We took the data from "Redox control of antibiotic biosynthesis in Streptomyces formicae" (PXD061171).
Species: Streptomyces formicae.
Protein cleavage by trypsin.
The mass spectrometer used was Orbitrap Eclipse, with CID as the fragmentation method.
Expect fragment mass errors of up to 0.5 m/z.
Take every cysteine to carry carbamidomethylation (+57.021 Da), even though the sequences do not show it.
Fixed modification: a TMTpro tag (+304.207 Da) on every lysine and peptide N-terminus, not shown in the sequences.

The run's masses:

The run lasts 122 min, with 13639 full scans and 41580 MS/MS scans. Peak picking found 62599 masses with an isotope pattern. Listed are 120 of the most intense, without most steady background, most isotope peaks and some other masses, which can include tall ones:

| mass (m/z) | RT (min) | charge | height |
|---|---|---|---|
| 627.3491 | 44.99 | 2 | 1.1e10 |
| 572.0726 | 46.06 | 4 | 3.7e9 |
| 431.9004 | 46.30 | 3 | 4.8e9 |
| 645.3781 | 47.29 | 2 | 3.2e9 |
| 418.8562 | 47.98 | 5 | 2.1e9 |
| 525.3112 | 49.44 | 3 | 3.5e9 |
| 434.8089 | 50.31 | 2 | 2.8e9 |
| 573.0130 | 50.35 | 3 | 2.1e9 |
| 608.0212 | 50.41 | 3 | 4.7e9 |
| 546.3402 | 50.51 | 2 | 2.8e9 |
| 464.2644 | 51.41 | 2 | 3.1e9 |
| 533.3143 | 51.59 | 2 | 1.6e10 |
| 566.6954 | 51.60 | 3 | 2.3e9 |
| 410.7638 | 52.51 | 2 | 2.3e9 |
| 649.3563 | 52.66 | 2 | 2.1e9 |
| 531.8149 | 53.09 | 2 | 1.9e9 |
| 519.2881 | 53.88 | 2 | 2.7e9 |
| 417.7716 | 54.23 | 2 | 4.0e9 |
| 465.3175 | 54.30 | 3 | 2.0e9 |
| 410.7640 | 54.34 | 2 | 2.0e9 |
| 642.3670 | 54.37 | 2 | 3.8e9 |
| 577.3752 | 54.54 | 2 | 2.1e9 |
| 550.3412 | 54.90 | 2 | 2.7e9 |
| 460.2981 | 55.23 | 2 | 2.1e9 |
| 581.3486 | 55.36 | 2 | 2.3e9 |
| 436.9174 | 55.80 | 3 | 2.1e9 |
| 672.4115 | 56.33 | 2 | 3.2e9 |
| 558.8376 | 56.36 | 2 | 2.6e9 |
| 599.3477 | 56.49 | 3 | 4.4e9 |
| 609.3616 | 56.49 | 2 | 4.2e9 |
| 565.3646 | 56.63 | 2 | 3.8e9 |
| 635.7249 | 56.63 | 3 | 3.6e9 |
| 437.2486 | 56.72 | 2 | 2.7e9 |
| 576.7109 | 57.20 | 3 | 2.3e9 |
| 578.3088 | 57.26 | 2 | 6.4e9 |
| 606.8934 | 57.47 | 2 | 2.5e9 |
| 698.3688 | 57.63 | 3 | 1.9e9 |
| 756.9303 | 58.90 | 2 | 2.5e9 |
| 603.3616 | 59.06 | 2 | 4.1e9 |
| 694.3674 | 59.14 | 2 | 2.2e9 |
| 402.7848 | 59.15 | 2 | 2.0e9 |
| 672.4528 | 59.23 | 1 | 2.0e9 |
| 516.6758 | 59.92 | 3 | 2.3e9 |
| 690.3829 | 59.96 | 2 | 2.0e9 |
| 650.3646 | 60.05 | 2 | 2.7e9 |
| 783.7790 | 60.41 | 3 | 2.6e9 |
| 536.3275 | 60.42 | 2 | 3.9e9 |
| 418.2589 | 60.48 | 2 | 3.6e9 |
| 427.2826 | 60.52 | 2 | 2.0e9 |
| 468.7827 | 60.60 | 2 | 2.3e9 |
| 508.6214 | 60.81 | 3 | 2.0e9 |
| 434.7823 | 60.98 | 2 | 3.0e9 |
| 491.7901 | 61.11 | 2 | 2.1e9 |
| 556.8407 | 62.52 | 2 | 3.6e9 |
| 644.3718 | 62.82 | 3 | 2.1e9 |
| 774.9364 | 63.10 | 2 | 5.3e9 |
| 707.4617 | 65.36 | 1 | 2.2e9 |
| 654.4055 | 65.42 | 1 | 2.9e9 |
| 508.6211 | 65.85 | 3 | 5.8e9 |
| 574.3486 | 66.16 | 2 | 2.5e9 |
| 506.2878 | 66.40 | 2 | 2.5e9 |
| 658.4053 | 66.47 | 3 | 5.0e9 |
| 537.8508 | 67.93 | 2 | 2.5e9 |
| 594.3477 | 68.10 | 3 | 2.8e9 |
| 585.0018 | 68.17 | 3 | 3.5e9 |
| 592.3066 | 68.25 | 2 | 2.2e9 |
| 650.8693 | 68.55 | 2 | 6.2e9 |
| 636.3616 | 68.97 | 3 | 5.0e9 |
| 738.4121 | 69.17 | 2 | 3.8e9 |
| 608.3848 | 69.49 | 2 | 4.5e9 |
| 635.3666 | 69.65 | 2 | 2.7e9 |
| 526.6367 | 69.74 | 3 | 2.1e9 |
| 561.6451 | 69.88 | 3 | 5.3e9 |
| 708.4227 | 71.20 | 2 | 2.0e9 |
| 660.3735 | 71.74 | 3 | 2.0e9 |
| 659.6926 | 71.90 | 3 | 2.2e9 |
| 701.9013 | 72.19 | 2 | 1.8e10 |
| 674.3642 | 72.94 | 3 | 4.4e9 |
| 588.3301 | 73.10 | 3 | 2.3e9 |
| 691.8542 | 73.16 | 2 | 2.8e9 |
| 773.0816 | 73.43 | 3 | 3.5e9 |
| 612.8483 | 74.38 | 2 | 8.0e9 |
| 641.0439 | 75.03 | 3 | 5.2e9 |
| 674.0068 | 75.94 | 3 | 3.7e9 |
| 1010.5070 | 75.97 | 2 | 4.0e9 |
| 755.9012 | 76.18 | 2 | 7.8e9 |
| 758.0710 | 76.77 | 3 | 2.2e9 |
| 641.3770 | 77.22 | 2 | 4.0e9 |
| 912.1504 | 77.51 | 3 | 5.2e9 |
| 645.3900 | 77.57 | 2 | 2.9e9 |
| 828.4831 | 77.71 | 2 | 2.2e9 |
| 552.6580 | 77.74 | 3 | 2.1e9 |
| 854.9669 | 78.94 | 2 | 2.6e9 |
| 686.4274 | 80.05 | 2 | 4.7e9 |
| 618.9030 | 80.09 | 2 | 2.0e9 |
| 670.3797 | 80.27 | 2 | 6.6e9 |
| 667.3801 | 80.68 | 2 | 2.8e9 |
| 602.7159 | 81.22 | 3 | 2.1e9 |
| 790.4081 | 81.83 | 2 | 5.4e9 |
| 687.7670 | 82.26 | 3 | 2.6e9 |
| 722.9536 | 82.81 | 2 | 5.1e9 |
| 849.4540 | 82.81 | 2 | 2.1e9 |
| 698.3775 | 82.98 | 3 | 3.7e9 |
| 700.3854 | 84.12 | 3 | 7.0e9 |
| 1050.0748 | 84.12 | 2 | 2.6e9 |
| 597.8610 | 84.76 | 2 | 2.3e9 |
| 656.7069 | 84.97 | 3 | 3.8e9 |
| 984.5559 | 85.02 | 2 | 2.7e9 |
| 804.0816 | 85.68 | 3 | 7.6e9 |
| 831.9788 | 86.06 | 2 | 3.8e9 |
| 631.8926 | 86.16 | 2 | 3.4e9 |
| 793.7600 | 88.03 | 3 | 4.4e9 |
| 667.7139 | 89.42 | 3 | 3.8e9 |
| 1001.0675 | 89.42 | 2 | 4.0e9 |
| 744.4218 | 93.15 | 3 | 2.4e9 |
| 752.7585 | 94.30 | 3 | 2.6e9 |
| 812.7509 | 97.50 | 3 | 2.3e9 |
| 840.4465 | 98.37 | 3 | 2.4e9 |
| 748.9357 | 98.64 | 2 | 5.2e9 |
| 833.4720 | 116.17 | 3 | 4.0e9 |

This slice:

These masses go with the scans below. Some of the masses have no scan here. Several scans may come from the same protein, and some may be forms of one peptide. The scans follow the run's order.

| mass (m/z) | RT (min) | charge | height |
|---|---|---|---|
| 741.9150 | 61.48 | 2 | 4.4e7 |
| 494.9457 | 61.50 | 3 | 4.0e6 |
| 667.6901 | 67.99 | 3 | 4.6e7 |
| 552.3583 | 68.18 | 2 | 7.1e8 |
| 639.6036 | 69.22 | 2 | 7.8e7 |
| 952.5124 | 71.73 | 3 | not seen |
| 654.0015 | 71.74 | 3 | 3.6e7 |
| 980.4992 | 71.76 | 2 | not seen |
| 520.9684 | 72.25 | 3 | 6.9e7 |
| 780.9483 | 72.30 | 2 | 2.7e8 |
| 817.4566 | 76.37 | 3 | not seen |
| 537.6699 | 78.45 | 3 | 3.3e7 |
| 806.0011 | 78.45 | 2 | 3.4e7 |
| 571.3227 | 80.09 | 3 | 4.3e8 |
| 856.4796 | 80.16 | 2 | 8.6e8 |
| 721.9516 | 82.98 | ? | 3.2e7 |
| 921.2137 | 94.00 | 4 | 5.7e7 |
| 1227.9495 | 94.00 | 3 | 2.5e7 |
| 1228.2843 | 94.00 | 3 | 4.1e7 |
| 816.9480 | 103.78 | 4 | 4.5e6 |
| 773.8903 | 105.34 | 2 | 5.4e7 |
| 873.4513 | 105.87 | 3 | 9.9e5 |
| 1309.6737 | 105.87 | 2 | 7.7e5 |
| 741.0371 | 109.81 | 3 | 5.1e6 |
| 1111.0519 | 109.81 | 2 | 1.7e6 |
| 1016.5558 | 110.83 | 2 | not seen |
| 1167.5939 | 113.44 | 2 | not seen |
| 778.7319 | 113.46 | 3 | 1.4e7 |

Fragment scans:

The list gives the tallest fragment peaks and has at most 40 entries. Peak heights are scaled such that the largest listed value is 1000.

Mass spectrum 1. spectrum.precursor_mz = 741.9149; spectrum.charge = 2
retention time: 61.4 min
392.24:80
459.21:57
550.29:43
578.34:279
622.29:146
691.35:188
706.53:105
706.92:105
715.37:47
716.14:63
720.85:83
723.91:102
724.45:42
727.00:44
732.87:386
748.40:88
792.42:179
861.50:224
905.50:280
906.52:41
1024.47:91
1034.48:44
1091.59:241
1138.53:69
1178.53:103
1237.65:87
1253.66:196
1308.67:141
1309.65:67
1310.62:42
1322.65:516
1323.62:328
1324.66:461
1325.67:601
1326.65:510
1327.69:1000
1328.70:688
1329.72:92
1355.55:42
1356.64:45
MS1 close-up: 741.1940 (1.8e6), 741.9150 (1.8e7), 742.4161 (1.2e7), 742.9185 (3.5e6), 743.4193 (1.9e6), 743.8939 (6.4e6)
Candidate: SGEIGIYGGVAR, firm, 99%
Annotated peaks: 392.24 b1, 459.21 y5, 550.29 a3, 578.34 b3, 622.29 y6, 691.35 b4, 732.87 parent-18^2+, 748.40 b5, 792.42 y8, 861.50 b6, 905.50 y9, 906.52 y9 isotope, 1024.47 b7, 1034.48 y10, 1091.59 y11, 1138.53 b9, 1237.65 b10, 1308.67 b11, 1309.65 b11 isotope

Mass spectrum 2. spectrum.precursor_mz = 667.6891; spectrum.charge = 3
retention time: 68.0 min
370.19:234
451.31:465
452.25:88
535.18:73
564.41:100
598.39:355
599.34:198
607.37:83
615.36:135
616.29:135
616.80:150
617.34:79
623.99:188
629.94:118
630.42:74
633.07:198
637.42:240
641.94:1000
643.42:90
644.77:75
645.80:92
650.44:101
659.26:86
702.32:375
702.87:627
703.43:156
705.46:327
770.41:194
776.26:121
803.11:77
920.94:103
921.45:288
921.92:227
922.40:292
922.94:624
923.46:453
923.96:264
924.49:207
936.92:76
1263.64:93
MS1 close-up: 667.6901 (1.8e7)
Candidate: RYDESLYGDFK, firm, 99%
Annotated peaks: 370.19 b3^2+, 451.31 y1, 452.25 y1 isotope, 535.18 b6^2+, 598.39 y2, 607.37 b2-17 or b7-18^2+, 616.80 b7^2+, 644.77 b8^2+, 702.32 b9^2+, 770.41 y4, 776.26 b10^2+

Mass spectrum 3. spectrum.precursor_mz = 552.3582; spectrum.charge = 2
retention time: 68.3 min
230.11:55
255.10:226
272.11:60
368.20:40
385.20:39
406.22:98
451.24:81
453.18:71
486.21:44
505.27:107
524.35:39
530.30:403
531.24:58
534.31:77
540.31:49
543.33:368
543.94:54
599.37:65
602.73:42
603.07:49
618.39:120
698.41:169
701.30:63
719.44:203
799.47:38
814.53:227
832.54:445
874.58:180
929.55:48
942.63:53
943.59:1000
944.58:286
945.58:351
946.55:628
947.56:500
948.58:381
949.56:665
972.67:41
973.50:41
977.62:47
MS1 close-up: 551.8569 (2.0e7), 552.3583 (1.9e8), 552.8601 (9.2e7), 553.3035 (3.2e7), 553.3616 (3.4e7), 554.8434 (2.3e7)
Candidate: TVLTLPR, firm, 99%
Annotated peaks: 255.10 y2-17, 272.11 y2, 368.20 y3-17, 385.20 y3, 406.22 b1, 486.21 y4, 505.27 b2, 543.33 parent-18^2+, 599.37 y5, 618.39 b3, 698.41 y6, 719.44 b4, 814.53 b5-18, 832.54 b5, 929.55 b6

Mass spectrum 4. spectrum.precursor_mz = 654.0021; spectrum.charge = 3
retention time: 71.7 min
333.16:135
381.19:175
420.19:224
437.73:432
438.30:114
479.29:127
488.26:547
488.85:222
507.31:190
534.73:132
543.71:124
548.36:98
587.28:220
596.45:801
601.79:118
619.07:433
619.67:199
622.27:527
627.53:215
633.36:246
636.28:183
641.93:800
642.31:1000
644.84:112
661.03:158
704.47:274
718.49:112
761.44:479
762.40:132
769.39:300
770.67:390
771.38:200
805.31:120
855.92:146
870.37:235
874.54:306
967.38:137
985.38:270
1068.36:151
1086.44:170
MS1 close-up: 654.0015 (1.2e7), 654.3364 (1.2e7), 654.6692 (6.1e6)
Candidate: INTAGLTDTFDSSTGR, firm, 99%
Annotated peaks: 333.16 y3, 420.19 y4, 437.73 b6^2+, 488.26 b7^2+, 507.31 y5, 534.73 y10-18^2+, 543.71 y10^2+, 587.28 b9-18^2+, 596.45 b9^2+, 622.27 y6, 633.36 b3, 661.03 b10-18^2+, 704.47 b4, 718.49 b11-18^2+, 761.44 b5, 762.40 b5 isotope, 769.39 y7, 770.67 b12^2+, 855.92 b14-18^2+, 870.37 y8, 874.54 b6, 967.38 y9-18, 985.38 y9, 1086.44 y10

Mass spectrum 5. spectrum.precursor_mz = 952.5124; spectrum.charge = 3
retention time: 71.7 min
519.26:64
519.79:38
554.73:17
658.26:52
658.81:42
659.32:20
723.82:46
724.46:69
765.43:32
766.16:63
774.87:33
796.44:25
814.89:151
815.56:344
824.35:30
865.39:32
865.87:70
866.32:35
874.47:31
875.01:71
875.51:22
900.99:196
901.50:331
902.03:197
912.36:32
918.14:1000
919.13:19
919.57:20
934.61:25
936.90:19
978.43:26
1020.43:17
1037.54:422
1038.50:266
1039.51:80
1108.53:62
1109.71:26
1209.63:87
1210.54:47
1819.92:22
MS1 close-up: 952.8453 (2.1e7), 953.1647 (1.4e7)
Candidate: VSCTPGQVTVITVTAPGSNCAK, tentative, 60% or anything else, tentative, 40%
Annotated peaks: 519.26 y7^2+, 723.82 b11^2+, 765.43 b12-18^2+, 796.44 y4, 814.89 b13-18^2+, 874.47 b14^2+, 901.50 b15-18^2+, 1037.54 y7, 1038.50 y7 isotope, 1108.53 y8, 1109.71 y8 isotope, 1209.63 y9, 1210.54 y9 isotope

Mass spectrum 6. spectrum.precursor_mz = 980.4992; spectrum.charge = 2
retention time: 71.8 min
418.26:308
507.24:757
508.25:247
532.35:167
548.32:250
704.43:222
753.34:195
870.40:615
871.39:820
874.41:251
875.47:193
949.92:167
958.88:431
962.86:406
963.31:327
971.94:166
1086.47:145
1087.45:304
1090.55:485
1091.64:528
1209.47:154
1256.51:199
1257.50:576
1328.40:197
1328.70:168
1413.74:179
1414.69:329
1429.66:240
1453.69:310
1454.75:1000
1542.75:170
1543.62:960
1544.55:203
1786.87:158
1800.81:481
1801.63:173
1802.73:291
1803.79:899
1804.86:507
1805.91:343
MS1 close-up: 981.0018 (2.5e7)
Same neutral mass as scan 4, in a different charge state and at about the same time. The peaks in common include scan 4's b4, b6, y5, y8 and y10.
Candidate: INTAGLTDTFDSSTGR, good, 90%
Annotated peaks: 418.26 b1, 507.24 y5, 508.25 y5 isotope, 532.35 b2, 704.43 b4, 870.40 y8, 874.41 b6, 1086.47 y10, 1090.55 b8, 1256.51 y12, 1453.69 b11, 1542.75 y15

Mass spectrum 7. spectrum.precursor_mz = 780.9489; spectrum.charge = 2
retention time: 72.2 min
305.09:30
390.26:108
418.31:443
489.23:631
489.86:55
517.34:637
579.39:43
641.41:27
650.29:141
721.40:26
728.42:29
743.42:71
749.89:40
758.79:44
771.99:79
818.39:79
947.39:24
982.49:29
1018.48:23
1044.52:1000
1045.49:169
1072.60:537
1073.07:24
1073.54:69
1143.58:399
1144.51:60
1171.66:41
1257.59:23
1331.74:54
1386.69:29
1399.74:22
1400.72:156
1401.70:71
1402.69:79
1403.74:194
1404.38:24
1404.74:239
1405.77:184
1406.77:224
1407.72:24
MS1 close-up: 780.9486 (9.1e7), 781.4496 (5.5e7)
Candidate: LVPETIDVGGTR, firm, 99%
Annotated peaks: 390.26 a1 or y4, 418.31 b1, 489.23 y5, 517.34 b2, 743.42 b4, 771.99 parent-18^2+, 818.39 y8, 947.39 y9, 1044.52 y10, 1045.49 y10 isotope, 1072.60 b7, 1143.58 y11, 1144.51 y11 isotope, 1171.66 b8, 1386.69 b11

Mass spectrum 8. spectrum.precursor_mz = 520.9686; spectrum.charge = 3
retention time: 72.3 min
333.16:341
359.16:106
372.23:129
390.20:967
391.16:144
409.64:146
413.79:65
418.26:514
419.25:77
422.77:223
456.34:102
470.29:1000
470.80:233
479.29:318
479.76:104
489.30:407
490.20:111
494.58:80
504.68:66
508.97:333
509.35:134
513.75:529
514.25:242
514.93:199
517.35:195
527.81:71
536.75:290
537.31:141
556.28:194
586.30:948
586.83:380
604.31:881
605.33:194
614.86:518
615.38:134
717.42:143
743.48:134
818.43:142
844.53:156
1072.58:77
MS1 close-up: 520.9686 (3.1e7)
The same neutral mass as scan 7, in a different charge state and at about the same time. Recurring here: that scan's b1, b2, b4, b7, y5 and y8.
Candidate: LVPETIDVGGTR, firm, 99%
Annotated peaks: 333.16 y3, 359.16 y7^2+, 372.23 y4-18 or b4^2+, 390.20 y4, 391.16 y4 isotope, 409.64 y8^2+, 418.26 b1, 419.25 b1 isotope, 422.77 b5^2+, 470.29 b6-18^2+, 479.29 b6^2+, 489.30 y5, 490.20 y5 isotope, 517.35 b2, 527.81 b7-18^2+, 536.75 b7^2+, 586.30 b8^2+, 604.31 y6, 605.33 y6 isotope, 614.86 b9^2+, 717.42 y7, 743.48 b4, 818.43 y8, 844.53 b5, 1072.58 b7

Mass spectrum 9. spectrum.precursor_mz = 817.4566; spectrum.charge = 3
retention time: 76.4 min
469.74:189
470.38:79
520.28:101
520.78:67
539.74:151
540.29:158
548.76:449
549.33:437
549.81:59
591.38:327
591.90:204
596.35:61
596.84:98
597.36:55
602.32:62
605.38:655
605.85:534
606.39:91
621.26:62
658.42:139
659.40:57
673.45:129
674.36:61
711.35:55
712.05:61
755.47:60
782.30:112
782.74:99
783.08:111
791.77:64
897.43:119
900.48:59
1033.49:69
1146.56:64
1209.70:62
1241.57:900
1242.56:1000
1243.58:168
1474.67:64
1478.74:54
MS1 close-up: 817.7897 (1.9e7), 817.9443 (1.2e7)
Candidate: VVGLHQTGIPDEIEPSLSVR, good, 90%
Annotated peaks: 469.74 b6^2+, 520.28 b7^2+, 548.76 b8^2+, 605.38 b9^2+, 621.26 y11^2+, 658.42 y6, 659.40 y6 isotope, 673.45 b4, 674.36 b4 isotope, 711.35 b11^2+, 897.43 b14^2+, 900.48 y8, 1209.70 b9, 1241.57 y11

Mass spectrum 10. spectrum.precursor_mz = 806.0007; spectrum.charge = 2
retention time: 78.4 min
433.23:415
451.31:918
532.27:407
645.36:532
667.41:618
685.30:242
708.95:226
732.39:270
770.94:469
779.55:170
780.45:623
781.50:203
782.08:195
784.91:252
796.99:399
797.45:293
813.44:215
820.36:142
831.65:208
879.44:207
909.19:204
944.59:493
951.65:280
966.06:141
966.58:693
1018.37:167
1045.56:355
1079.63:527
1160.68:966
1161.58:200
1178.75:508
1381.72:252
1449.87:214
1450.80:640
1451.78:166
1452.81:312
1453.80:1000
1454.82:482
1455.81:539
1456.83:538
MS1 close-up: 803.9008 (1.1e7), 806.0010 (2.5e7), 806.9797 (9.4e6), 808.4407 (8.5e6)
Candidate: QVLSVITDK, firm, 99%
Annotated peaks: 433.23 b1, 451.31 y1, 532.27 b2, 645.36 b3, 667.41 y3, 732.39 b4, 780.45 y4, 781.50 y4 isotope, 796.99 parent-18^2+, 813.44 b5-18, 831.65 b5, 879.44 y5, 944.59 b6, 966.58 y6, 1045.56 b7, 1079.63 y7, 1160.68 b8, 1161.58 b8 isotope, 1178.75 y8

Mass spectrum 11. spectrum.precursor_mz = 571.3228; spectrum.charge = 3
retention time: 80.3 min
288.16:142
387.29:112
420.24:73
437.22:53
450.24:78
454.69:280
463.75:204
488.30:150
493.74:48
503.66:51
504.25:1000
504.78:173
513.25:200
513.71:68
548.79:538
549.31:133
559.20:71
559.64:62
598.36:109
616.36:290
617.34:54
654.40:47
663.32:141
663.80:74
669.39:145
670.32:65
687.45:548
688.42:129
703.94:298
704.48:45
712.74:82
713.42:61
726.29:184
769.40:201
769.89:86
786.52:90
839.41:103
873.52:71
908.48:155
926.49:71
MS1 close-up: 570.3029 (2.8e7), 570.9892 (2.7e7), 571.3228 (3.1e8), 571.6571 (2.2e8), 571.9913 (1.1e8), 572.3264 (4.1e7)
Candidate: EYELSVAQTVLR, firm, 99%
Annotated peaks: 288.16 y2, 387.29 y3, 420.24 b4^2+, 437.22 y8^2+, 463.75 b5^2+, 488.30 y4, 493.74 y9^2+, 504.25 b6-18^2+, 513.25 b6^2+, 548.79 b7^2+, 598.36 y5-18, 616.36 y5, 617.34 y5 isotope, 654.40 b9-18^2+, 663.32 b9^2+, 669.39 y6-18, 670.32 y6-18 isotope, 687.45 y6, 688.42 y6 isotope, 703.94 b10-18^2+, 712.74 b10^2+, 726.29 b3, 769.89 b11^2+, 786.52 y7, 839.41 b4, 873.52 y8, 908.48 b5-18, 926.49 b5

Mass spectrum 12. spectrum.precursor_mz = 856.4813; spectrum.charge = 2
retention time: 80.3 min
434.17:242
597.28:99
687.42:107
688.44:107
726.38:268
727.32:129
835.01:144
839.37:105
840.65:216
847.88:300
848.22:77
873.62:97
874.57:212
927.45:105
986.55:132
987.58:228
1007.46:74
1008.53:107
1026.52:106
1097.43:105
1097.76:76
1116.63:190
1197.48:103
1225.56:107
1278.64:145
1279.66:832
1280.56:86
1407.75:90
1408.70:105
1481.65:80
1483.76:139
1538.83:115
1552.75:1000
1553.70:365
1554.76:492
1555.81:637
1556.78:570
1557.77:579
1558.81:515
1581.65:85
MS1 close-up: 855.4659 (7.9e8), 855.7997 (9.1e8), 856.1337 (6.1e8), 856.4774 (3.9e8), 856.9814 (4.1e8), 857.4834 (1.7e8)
Same neutral mass as scan 11, in a different charge state and at about the same time. The peaks in common include that scan's b3, b4, y6 and y8.
Candidate: EYELSVAQTVLR, good, 90%
Annotated peaks: 434.17 b1, 597.28 b2, 687.42 y6, 726.38 b3, 727.32 b3 isotope, 839.37 b4, 848.22 parent-17^2+, 873.62 y8, 986.55 y9, 1007.46 b6-18, 1097.76 y10-18, 1278.64 y11, 1407.75 b10-17

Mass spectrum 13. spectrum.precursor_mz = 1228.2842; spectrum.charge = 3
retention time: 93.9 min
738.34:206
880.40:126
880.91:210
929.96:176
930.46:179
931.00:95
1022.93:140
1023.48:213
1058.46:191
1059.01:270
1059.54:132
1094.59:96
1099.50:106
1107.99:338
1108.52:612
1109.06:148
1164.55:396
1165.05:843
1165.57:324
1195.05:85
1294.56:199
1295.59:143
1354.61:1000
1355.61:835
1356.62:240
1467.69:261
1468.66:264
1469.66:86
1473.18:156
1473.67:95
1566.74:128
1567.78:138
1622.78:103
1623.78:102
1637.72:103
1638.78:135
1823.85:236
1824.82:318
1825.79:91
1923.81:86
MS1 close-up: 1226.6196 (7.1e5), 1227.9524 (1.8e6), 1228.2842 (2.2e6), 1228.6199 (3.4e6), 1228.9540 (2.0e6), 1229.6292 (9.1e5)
Candidate: TNAFGEAAIDLSAGHVGEAVLPGTFVDYESSPR as its M+1 isotope, good, 90%
Annotated peaks: 738.34 y6 or b4, 880.91 b15^2+, 930.46 b16^2+, 1023.48 b18^2+, 1058.46 b19^2+, 1094.59 y21^2+, 1099.50 y9, 1108.52 b20^2+, 1165.05 b21^2+, 1195.05 y23^2+, 1294.56 b10, 1295.59 b10 isotope, 1354.61 y12, 1355.61 y12 isotope, 1467.69 y13, 1468.66 y13 isotope, 1473.18 y29^2+ or b27^2+, 1566.74 y14, 1567.78 y14 isotope, 1622.78 b14, 1623.78 b14 isotope, 1637.72 y15, 1638.78 y32^2+, 1823.85 y17, 1824.82 y17 isotope

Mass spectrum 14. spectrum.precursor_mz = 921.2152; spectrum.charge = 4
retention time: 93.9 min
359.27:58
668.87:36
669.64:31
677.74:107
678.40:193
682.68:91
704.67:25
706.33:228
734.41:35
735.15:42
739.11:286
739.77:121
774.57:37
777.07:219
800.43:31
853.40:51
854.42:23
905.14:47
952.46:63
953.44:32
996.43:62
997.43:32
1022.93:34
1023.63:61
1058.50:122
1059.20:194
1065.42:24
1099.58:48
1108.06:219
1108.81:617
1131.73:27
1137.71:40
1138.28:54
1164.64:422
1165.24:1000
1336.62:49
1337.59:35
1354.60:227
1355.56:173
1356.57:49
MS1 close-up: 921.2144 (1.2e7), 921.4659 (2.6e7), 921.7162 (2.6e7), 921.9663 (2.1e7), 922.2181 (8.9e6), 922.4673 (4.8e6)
Candidate: TNAFGEAAIDLSAGHVGEAVLPGTFVDYESSPR, good, 90%
Annotated peaks: 359.27 y3, 677.74 y12^2+, 706.33 y20^3+, 734.41 y13^2+, 853.40 y7, 854.42 y7 isotope, 952.46 y8, 953.44 y8 isotope, 1022.93 b18^2+, 1058.50 b19^2+, 1059.20 y20^2+, 1099.58 y9, 1108.06 b20^2+, 1138.28 y22^2+, 1164.64 b21^2+, 1336.62 y12-18, 1354.60 y12, 1355.56 y12 isotope

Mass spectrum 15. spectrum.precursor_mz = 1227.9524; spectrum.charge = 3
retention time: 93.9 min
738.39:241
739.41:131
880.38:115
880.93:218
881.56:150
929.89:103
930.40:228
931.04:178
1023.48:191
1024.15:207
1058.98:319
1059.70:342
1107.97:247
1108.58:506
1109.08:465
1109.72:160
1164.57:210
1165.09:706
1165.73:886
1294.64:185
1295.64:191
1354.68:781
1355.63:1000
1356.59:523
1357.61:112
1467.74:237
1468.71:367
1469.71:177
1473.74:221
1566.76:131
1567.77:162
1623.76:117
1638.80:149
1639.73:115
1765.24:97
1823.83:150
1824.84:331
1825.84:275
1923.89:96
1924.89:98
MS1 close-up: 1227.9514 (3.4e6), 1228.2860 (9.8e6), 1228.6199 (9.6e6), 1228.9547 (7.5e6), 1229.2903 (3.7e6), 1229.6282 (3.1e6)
Same neutral mass as scan 14, in a different charge state and at about the same time. The peaks in common include scan 14's b20^2+, b21^2+ and y12.
Candidate: TNAFGEAAIDLSAGHVGEAVLPGTFVDYESSPR, good, 90%
Annotated peaks: 738.39 y6 or b4, 880.93 b15^2+, 930.40 b16^2+, 1023.48 b18^2+, 1058.98 y20^2+ or b19^2+, 1107.97 b20^2+, 1165.09 b21^2+, 1294.64 b10, 1354.68 y12, 1467.74 y13, 1566.76 y14, 1638.80 y32^2+, 1823.83 y17

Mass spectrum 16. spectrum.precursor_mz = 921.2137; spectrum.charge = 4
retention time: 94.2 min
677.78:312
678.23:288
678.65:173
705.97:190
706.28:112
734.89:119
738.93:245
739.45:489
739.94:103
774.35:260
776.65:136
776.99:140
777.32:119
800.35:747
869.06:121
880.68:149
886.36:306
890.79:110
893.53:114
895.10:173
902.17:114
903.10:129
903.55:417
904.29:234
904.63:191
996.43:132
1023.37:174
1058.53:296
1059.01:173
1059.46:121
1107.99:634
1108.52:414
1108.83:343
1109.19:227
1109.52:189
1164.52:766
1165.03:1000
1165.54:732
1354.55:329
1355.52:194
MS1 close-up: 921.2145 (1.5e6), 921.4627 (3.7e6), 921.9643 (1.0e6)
The same precursor as scan 14 and at about the same time. Recurring here: scan 14's b18^2+, b19^2+, b20^2+, b21^2+, y12 and y12^2+.
Candidate: TNAFGEAAIDLSAGHVGEAVLPGTFVDYESSPR, tentative, 60% or anything else, tentative, 40%
Annotated peaks: 677.78 y12^2+, 777.32 b5-18, 880.68 b15^2+, 1023.37 b18^2+, 1058.53 b19^2+, 1107.99 b20^2+, 1165.03 b21^2+, 1354.55 y12, 1355.52 y12 isotope

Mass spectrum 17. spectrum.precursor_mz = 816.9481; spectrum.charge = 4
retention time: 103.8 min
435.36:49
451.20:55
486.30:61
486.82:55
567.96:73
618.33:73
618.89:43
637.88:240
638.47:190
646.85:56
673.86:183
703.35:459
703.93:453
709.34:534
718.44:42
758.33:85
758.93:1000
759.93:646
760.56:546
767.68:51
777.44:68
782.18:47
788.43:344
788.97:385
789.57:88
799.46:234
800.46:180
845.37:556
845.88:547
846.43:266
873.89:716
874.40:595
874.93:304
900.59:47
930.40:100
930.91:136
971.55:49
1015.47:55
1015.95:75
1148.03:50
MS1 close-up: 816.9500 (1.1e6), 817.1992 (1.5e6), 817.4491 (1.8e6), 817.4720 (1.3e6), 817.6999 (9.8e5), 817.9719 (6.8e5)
Candidate: AAGVALLAYTGILGGPDADFDLAAEHK, good, 90%
Annotated peaks: 451.20 y1, 788.43 y4, 788.97 b14^2+, 845.37 y13^2+, 873.89 y14^2+, 900.59 b7, 930.91 y15^2+, 971.55 b8, 1015.47 y17^2+

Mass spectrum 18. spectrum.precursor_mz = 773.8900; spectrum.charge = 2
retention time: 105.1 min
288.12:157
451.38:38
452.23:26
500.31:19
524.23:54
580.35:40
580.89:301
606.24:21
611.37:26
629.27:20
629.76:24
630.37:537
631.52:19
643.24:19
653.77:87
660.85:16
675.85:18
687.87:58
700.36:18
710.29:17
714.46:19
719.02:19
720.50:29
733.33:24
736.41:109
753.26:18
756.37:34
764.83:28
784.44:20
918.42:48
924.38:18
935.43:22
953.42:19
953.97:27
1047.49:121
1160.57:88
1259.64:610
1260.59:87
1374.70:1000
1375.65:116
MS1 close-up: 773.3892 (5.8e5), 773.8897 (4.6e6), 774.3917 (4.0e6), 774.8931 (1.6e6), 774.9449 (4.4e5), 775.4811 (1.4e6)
Candidate: FFDGFELVDPG, firm, 99%
Annotated peaks: 288.12 y3, 452.23 b1, 611.37 y6-18, 764.83 parent-18^2+, 918.42 b5, 1047.49 b6, 1160.57 b7, 1259.64 b8, 1260.59 b8 isotope, 1374.70 b9, 1375.65 b9 isotope

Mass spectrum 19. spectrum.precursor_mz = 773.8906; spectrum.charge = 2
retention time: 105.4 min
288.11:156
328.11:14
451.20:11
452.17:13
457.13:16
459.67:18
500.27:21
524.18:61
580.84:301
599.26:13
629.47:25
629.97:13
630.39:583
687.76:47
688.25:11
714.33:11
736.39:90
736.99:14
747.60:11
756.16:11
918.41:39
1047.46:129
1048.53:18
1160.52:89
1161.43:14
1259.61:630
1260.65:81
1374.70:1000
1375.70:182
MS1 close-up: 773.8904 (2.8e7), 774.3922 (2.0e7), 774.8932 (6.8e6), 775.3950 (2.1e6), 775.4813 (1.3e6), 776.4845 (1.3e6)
The same precursor as scan 18 and at about the same time. Recurring here: that scan's b5, b6, b7, b8, b9 and y3.
Candidate: FFDGFELVDPG, firm, 99%
Annotated peaks: 288.11 y3, 500.27 y5, 524.18 b6^2+, 599.26 b2, 687.76 b9^2+, 714.33 b3, 918.41 b5, 1047.46 b6, 1048.53 b6 isotope, 1160.52 b7, 1161.43 b7 isotope, 1259.61 b8, 1260.65 b8 isotope, 1374.70 b9, 1375.70 b9 isotope

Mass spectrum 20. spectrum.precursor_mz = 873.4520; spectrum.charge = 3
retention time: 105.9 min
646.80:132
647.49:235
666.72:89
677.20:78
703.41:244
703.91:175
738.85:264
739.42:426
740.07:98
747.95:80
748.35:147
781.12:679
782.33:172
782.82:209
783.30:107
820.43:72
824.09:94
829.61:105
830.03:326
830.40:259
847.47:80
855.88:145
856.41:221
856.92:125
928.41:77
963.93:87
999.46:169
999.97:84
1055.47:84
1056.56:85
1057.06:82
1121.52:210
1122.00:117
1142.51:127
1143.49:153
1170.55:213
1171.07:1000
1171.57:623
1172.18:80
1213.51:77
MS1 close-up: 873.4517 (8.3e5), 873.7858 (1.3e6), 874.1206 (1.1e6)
Candidate: QREFAAGEVLASFGSAADEVFL, firm, 99%
Annotated peaks: 646.80 b9^2+, 703.41 b10^2+, 738.85 b11^2+, 782.82 b12^2+, 856.41 b13^2+, 928.41 b15^2+, 963.93 b16^2+, 999.46 b17^2+, 1055.47 y10, 1056.56 b18^2+, 1121.52 b19^2+, 1142.51 y11, 1171.07 b20^2+, 1213.51 y12

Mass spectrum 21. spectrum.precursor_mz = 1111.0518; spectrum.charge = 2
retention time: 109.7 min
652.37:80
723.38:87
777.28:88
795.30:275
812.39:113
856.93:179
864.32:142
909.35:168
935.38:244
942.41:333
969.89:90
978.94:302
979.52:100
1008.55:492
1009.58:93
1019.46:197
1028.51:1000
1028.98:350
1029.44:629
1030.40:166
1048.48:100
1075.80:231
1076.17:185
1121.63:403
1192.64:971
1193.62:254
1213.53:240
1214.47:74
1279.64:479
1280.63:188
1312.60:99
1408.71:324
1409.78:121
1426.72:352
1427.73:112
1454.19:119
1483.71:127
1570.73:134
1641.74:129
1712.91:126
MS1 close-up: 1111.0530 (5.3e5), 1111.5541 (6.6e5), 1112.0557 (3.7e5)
Candidate: EFAAGEVLASFGSAADEVF, firm, 99%
Annotated peaks: 652.37 b3, 723.38 b4, 777.28 y8-18, 795.30 y8, 909.35 b6, 942.41 y9, 1008.55 b7, 1009.58 b7 isotope, 1029.44 y10, 1030.40 y10 isotope, 1121.63 b8, 1192.64 b9, 1193.62 b9 isotope, 1213.53 y12, 1214.47 y12 isotope, 1279.64 b10, 1280.63 b10 isotope, 1312.60 y13, 1408.71 b11-18, 1409.78 b11-18 isotope, 1426.72 b11, 1427.73 b11 isotope, 1483.71 b12, 1570.73 b13, 1641.74 b14, 1712.91 b15

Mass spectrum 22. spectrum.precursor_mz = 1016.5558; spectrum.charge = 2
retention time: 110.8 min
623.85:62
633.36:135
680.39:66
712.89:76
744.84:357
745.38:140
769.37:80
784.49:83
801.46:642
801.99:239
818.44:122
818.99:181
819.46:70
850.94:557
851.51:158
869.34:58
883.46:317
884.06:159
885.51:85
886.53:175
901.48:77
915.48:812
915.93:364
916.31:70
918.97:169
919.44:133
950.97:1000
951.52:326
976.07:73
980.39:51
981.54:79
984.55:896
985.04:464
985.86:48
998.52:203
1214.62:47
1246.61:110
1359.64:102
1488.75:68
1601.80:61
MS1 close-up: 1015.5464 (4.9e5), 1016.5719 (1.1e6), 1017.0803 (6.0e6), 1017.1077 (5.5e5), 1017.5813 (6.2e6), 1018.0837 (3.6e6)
Candidate: RGDNAPM(+15.99)AIIELVEAL, good, 90% or RGDNAP(+15.99)MAIIELVEAL, speculative, 5%
These differ only in where the modification sits.
Annotated peaks (best match): 623.85 b9^2+, 633.36 b3, 680.39 b10^2+, 744.84 b11^2+, 801.46 b5-17 or b12^2+, 818.44 b5, 850.94 b13^2+, 915.48 b6, 915.93 b14^2+, 950.97 b15^2+, 1214.62 y11, 1246.61 b9, 1359.64 b10, 1488.75 b11, 1601.80 b12

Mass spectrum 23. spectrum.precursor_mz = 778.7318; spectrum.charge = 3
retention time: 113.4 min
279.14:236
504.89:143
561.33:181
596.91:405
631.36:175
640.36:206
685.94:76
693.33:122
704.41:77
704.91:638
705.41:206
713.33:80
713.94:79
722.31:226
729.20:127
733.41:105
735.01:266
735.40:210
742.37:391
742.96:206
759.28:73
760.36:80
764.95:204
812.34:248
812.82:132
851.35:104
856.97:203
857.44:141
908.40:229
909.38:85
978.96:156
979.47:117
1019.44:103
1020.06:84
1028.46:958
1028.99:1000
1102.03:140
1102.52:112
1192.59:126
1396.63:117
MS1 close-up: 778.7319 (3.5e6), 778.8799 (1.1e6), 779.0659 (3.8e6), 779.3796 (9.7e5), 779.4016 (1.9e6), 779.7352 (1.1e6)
Compared with scan 20, this peptide measures about 284.16 Da lighter. Moved by the same mass, divided by the ion's charge: scan 20's b9^2+ to 504.89 (b7^2+ here), b10^2+ to 561.33 (b8^2+ here), b11^2+ to 596.91 (b9^2+ here), b12^2+ to 640.36 (b10^2+ here), b13^2+ to 713.94 (b11^2+ here).
Candidate: EFAAGEVLASFGSAADEVFL, good, 90%
Annotated peaks: 279.14 y2, 504.89 b7^2+, 561.33 b8^2+, 596.91 b9^2+, 631.36 b10-18^2+, 640.36 b10^2+, 693.33 y6, 704.41 y14-18^2+, 704.91 b11-18^2+, 713.94 b11^2+, 733.41 b12-18^2+, 742.37 b12^2+, 812.34 b14-18^2+, 851.35 y8, 856.97 b15^2+, 908.40 y9, 978.96 b17^2+, 1019.44 b18-18^2+, 1028.99 b18^2+, 1102.03 b19^2+, 1192.59 b9

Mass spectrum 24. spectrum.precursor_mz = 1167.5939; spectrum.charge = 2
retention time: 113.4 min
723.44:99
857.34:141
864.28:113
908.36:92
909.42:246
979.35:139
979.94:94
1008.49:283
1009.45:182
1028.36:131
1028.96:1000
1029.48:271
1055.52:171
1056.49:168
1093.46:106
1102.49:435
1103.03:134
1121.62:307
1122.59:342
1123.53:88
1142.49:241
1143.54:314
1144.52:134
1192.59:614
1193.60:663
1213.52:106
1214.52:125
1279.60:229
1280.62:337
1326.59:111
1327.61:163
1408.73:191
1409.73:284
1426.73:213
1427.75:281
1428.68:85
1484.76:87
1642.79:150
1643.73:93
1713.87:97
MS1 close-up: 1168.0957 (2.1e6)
Against scan 21, this peptide measures about 113.08 Da heavier. The peaks in common include that scan's b4, b6, b7, b8, b9, b10 and b11. Shifted by that mass: scan 21's y8 to 908.36 (y9 here), y9 to 1055.52 (y10 here), y10 to 1142.49 (y11 here), y12 to 1326.59 (y13 here).
Candidate: EFAAGEVLASFGSAADEVFL, good, 90%
Annotated peaks: 723.44 b4, 908.36 y9, 909.42 b6, 1008.49 b7, 1009.45 b7 isotope, 1055.52 y10, 1121.62 b8, 1142.49 y11, 1192.59 b9, 1213.52 y12, 1279.60 b10, 1326.59 y13, 1408.73 b11-18, 1426.73 b11

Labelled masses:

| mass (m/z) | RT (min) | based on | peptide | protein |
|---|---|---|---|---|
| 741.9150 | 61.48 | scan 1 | SGEIGIYGGVAR | SAM-dependent methyltransferase (A0A291QM27) |
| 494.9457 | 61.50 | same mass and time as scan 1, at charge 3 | SGEIGIYGGVAR | SAM-dependent methyltransferase (A0A291QM27) |
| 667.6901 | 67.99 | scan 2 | RYDESLYGDFK | DUF7927 domain-containing protein (A0A291QAP0) |
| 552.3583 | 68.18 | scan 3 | TVLTLPR | cAMP-binding proteins-catabolite gene activator and regulatory subunit of cAMP-dependent protein kinase (A0A291QFU9) |
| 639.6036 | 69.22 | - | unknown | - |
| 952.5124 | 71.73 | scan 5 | VSCTPGQVTVITVTAPGSNCAK (uncertain) | DUF7927 domain-containing protein (A0A291QAP0), if the peptide is right |
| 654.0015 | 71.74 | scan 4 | INTAGLTDTFDSSTGR | DUF7927 domain-containing protein (A0A291QAP0) |
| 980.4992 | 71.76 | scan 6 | INTAGLTDTFDSSTGR | DUF7927 domain-containing protein (A0A291QAP0) |
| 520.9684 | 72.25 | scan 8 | LVPETIDVGGTR | cAMP-binding proteins-catabolite gene activator and regulatory subunit of cAMP-dependent protein kinase (A0A291QFU9) |
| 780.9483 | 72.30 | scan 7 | LVPETIDVGGTR | cAMP-binding proteins-catabolite gene activator and regulatory subunit of cAMP-dependent protein kinase (A0A291QFU9) |
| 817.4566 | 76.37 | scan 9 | VVGLHQTGIPDEIEPSLSVR | cAMP-binding proteins-catabolite gene activator and regulatory subunit of cAMP-dependent protein kinase (A0A291QFU9) |
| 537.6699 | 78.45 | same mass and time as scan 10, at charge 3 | QVLSVITDK | rplQ |
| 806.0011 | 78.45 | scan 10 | QVLSVITDK | rplQ |
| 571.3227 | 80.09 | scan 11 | EYELSVAQTVLR | cAMP-binding proteins-catabolite gene activator and regulatory subunit of cAMP-dependent protein kinase (A0A291QFU9) |
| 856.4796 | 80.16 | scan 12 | EYELSVAQTVLR | cAMP-binding proteins-catabolite gene activator and regulatory subunit of cAMP-dependent protein kinase (A0A291QFU9) |
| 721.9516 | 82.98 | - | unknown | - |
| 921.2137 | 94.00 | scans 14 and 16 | TNAFGEAAIDLSAGHVGEAVLPGTFVDYESSPR | cAMP-binding proteins-catabolite gene activator and regulatory subunit of cAMP-dependent protein kinase (A0A291QFU9) |
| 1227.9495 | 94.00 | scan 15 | TNAFGEAAIDLSAGHVGEAVLPGTFVDYESSPR | cAMP-binding proteins-catabolite gene activator and regulatory subunit of cAMP-dependent protein kinase (A0A291QFU9) |
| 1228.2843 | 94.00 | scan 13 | TNAFGEAAIDLSAGHVGEAVLPGTFVDYESSPR as its M+1 isotope | cAMP-binding proteins-catabolite gene activator and regulatory subunit of cAMP-dependent protein kinase (A0A291QFU9) |
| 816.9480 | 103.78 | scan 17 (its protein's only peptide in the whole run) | AAGVALLAYTGILGGPDADFDLAAEHK | NADPH:quinone oxidoreductase 2 (A0A291QDH8) (rests on one peptide) |
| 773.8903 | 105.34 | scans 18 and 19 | FFDGFELVDPG | SAM-dependent methyltransferase (A0A291QM27) |
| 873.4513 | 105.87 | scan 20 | QREFAAGEVLASFGSAADEVFL | cAMP-binding proteins-catabolite gene activator and regulatory subunit of cAMP-dependent protein kinase (A0A291QFU9) |
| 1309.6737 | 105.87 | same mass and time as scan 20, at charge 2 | QREFAAGEVLASFGSAADEVFL | cAMP-binding proteins-catabolite gene activator and regulatory subunit of cAMP-dependent protein kinase (A0A291QFU9) |
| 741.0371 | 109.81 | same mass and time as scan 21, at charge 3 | EFAAGEVLASFGSAADEVF | cAMP-binding proteins-catabolite gene activator and regulatory subunit of cAMP-dependent protein kinase (A0A291QFU9) |
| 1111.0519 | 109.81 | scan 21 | EFAAGEVLASFGSAADEVF | cAMP-binding proteins-catabolite gene activator and regulatory subunit of cAMP-dependent protein kinase (A0A291QFU9) |
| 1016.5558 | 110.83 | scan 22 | RGDNAPM(+15.99)AIIELVEAL (site uncertain) | rplQ |
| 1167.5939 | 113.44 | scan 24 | EFAAGEVLASFGSAADEVFL | cAMP-binding proteins-catabolite gene activator and regulatory subunit of cAMP-dependent protein kinase (A0A291QFU9) |
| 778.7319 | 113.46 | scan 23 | EFAAGEVLASFGSAADEVFL | cAMP-binding proteins-catabolite gene activator and regulatory subunit of cAMP-dependent protein kinase (A0A291QFU9) |

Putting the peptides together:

- Scans 1, 18 and 19: 2 peptides of SAM-dependent methyltransferase (KY5_7753, A0A291QM27). These scans cover residues 224-234 and 251-262 of its 265 residues.
- Scans 2, 4 and 6: 2 peptides of DUF7927 domain-containing protein (KY5_3674, A0A291QAP0). These scans cover residues 49-59 and 99-114 of its 703 residues. Scan 5 may belong here too.
- Scans 3, 7, 8, 9, 11, 12, 13, 14, 15, 20, 21, 23 and 24: 8 peptides of cAMP-binding proteins-catabolite gene activator and regulatory subunit of cAMP-dependent protein kinase (KY5_5379, A0A291QFU9). These scans cover residues 113-134, 186-192, 220-264, 361-372 and 409-428 of its 468 residues. Scan 16 may belong here too.
- Scans 10 and 22: 2 peptides of Large ribosomal subunit protein bL17 (rplQ, A0A291QDQ5). These scans cover residues 65-73 and 104-119 of its 163 residues.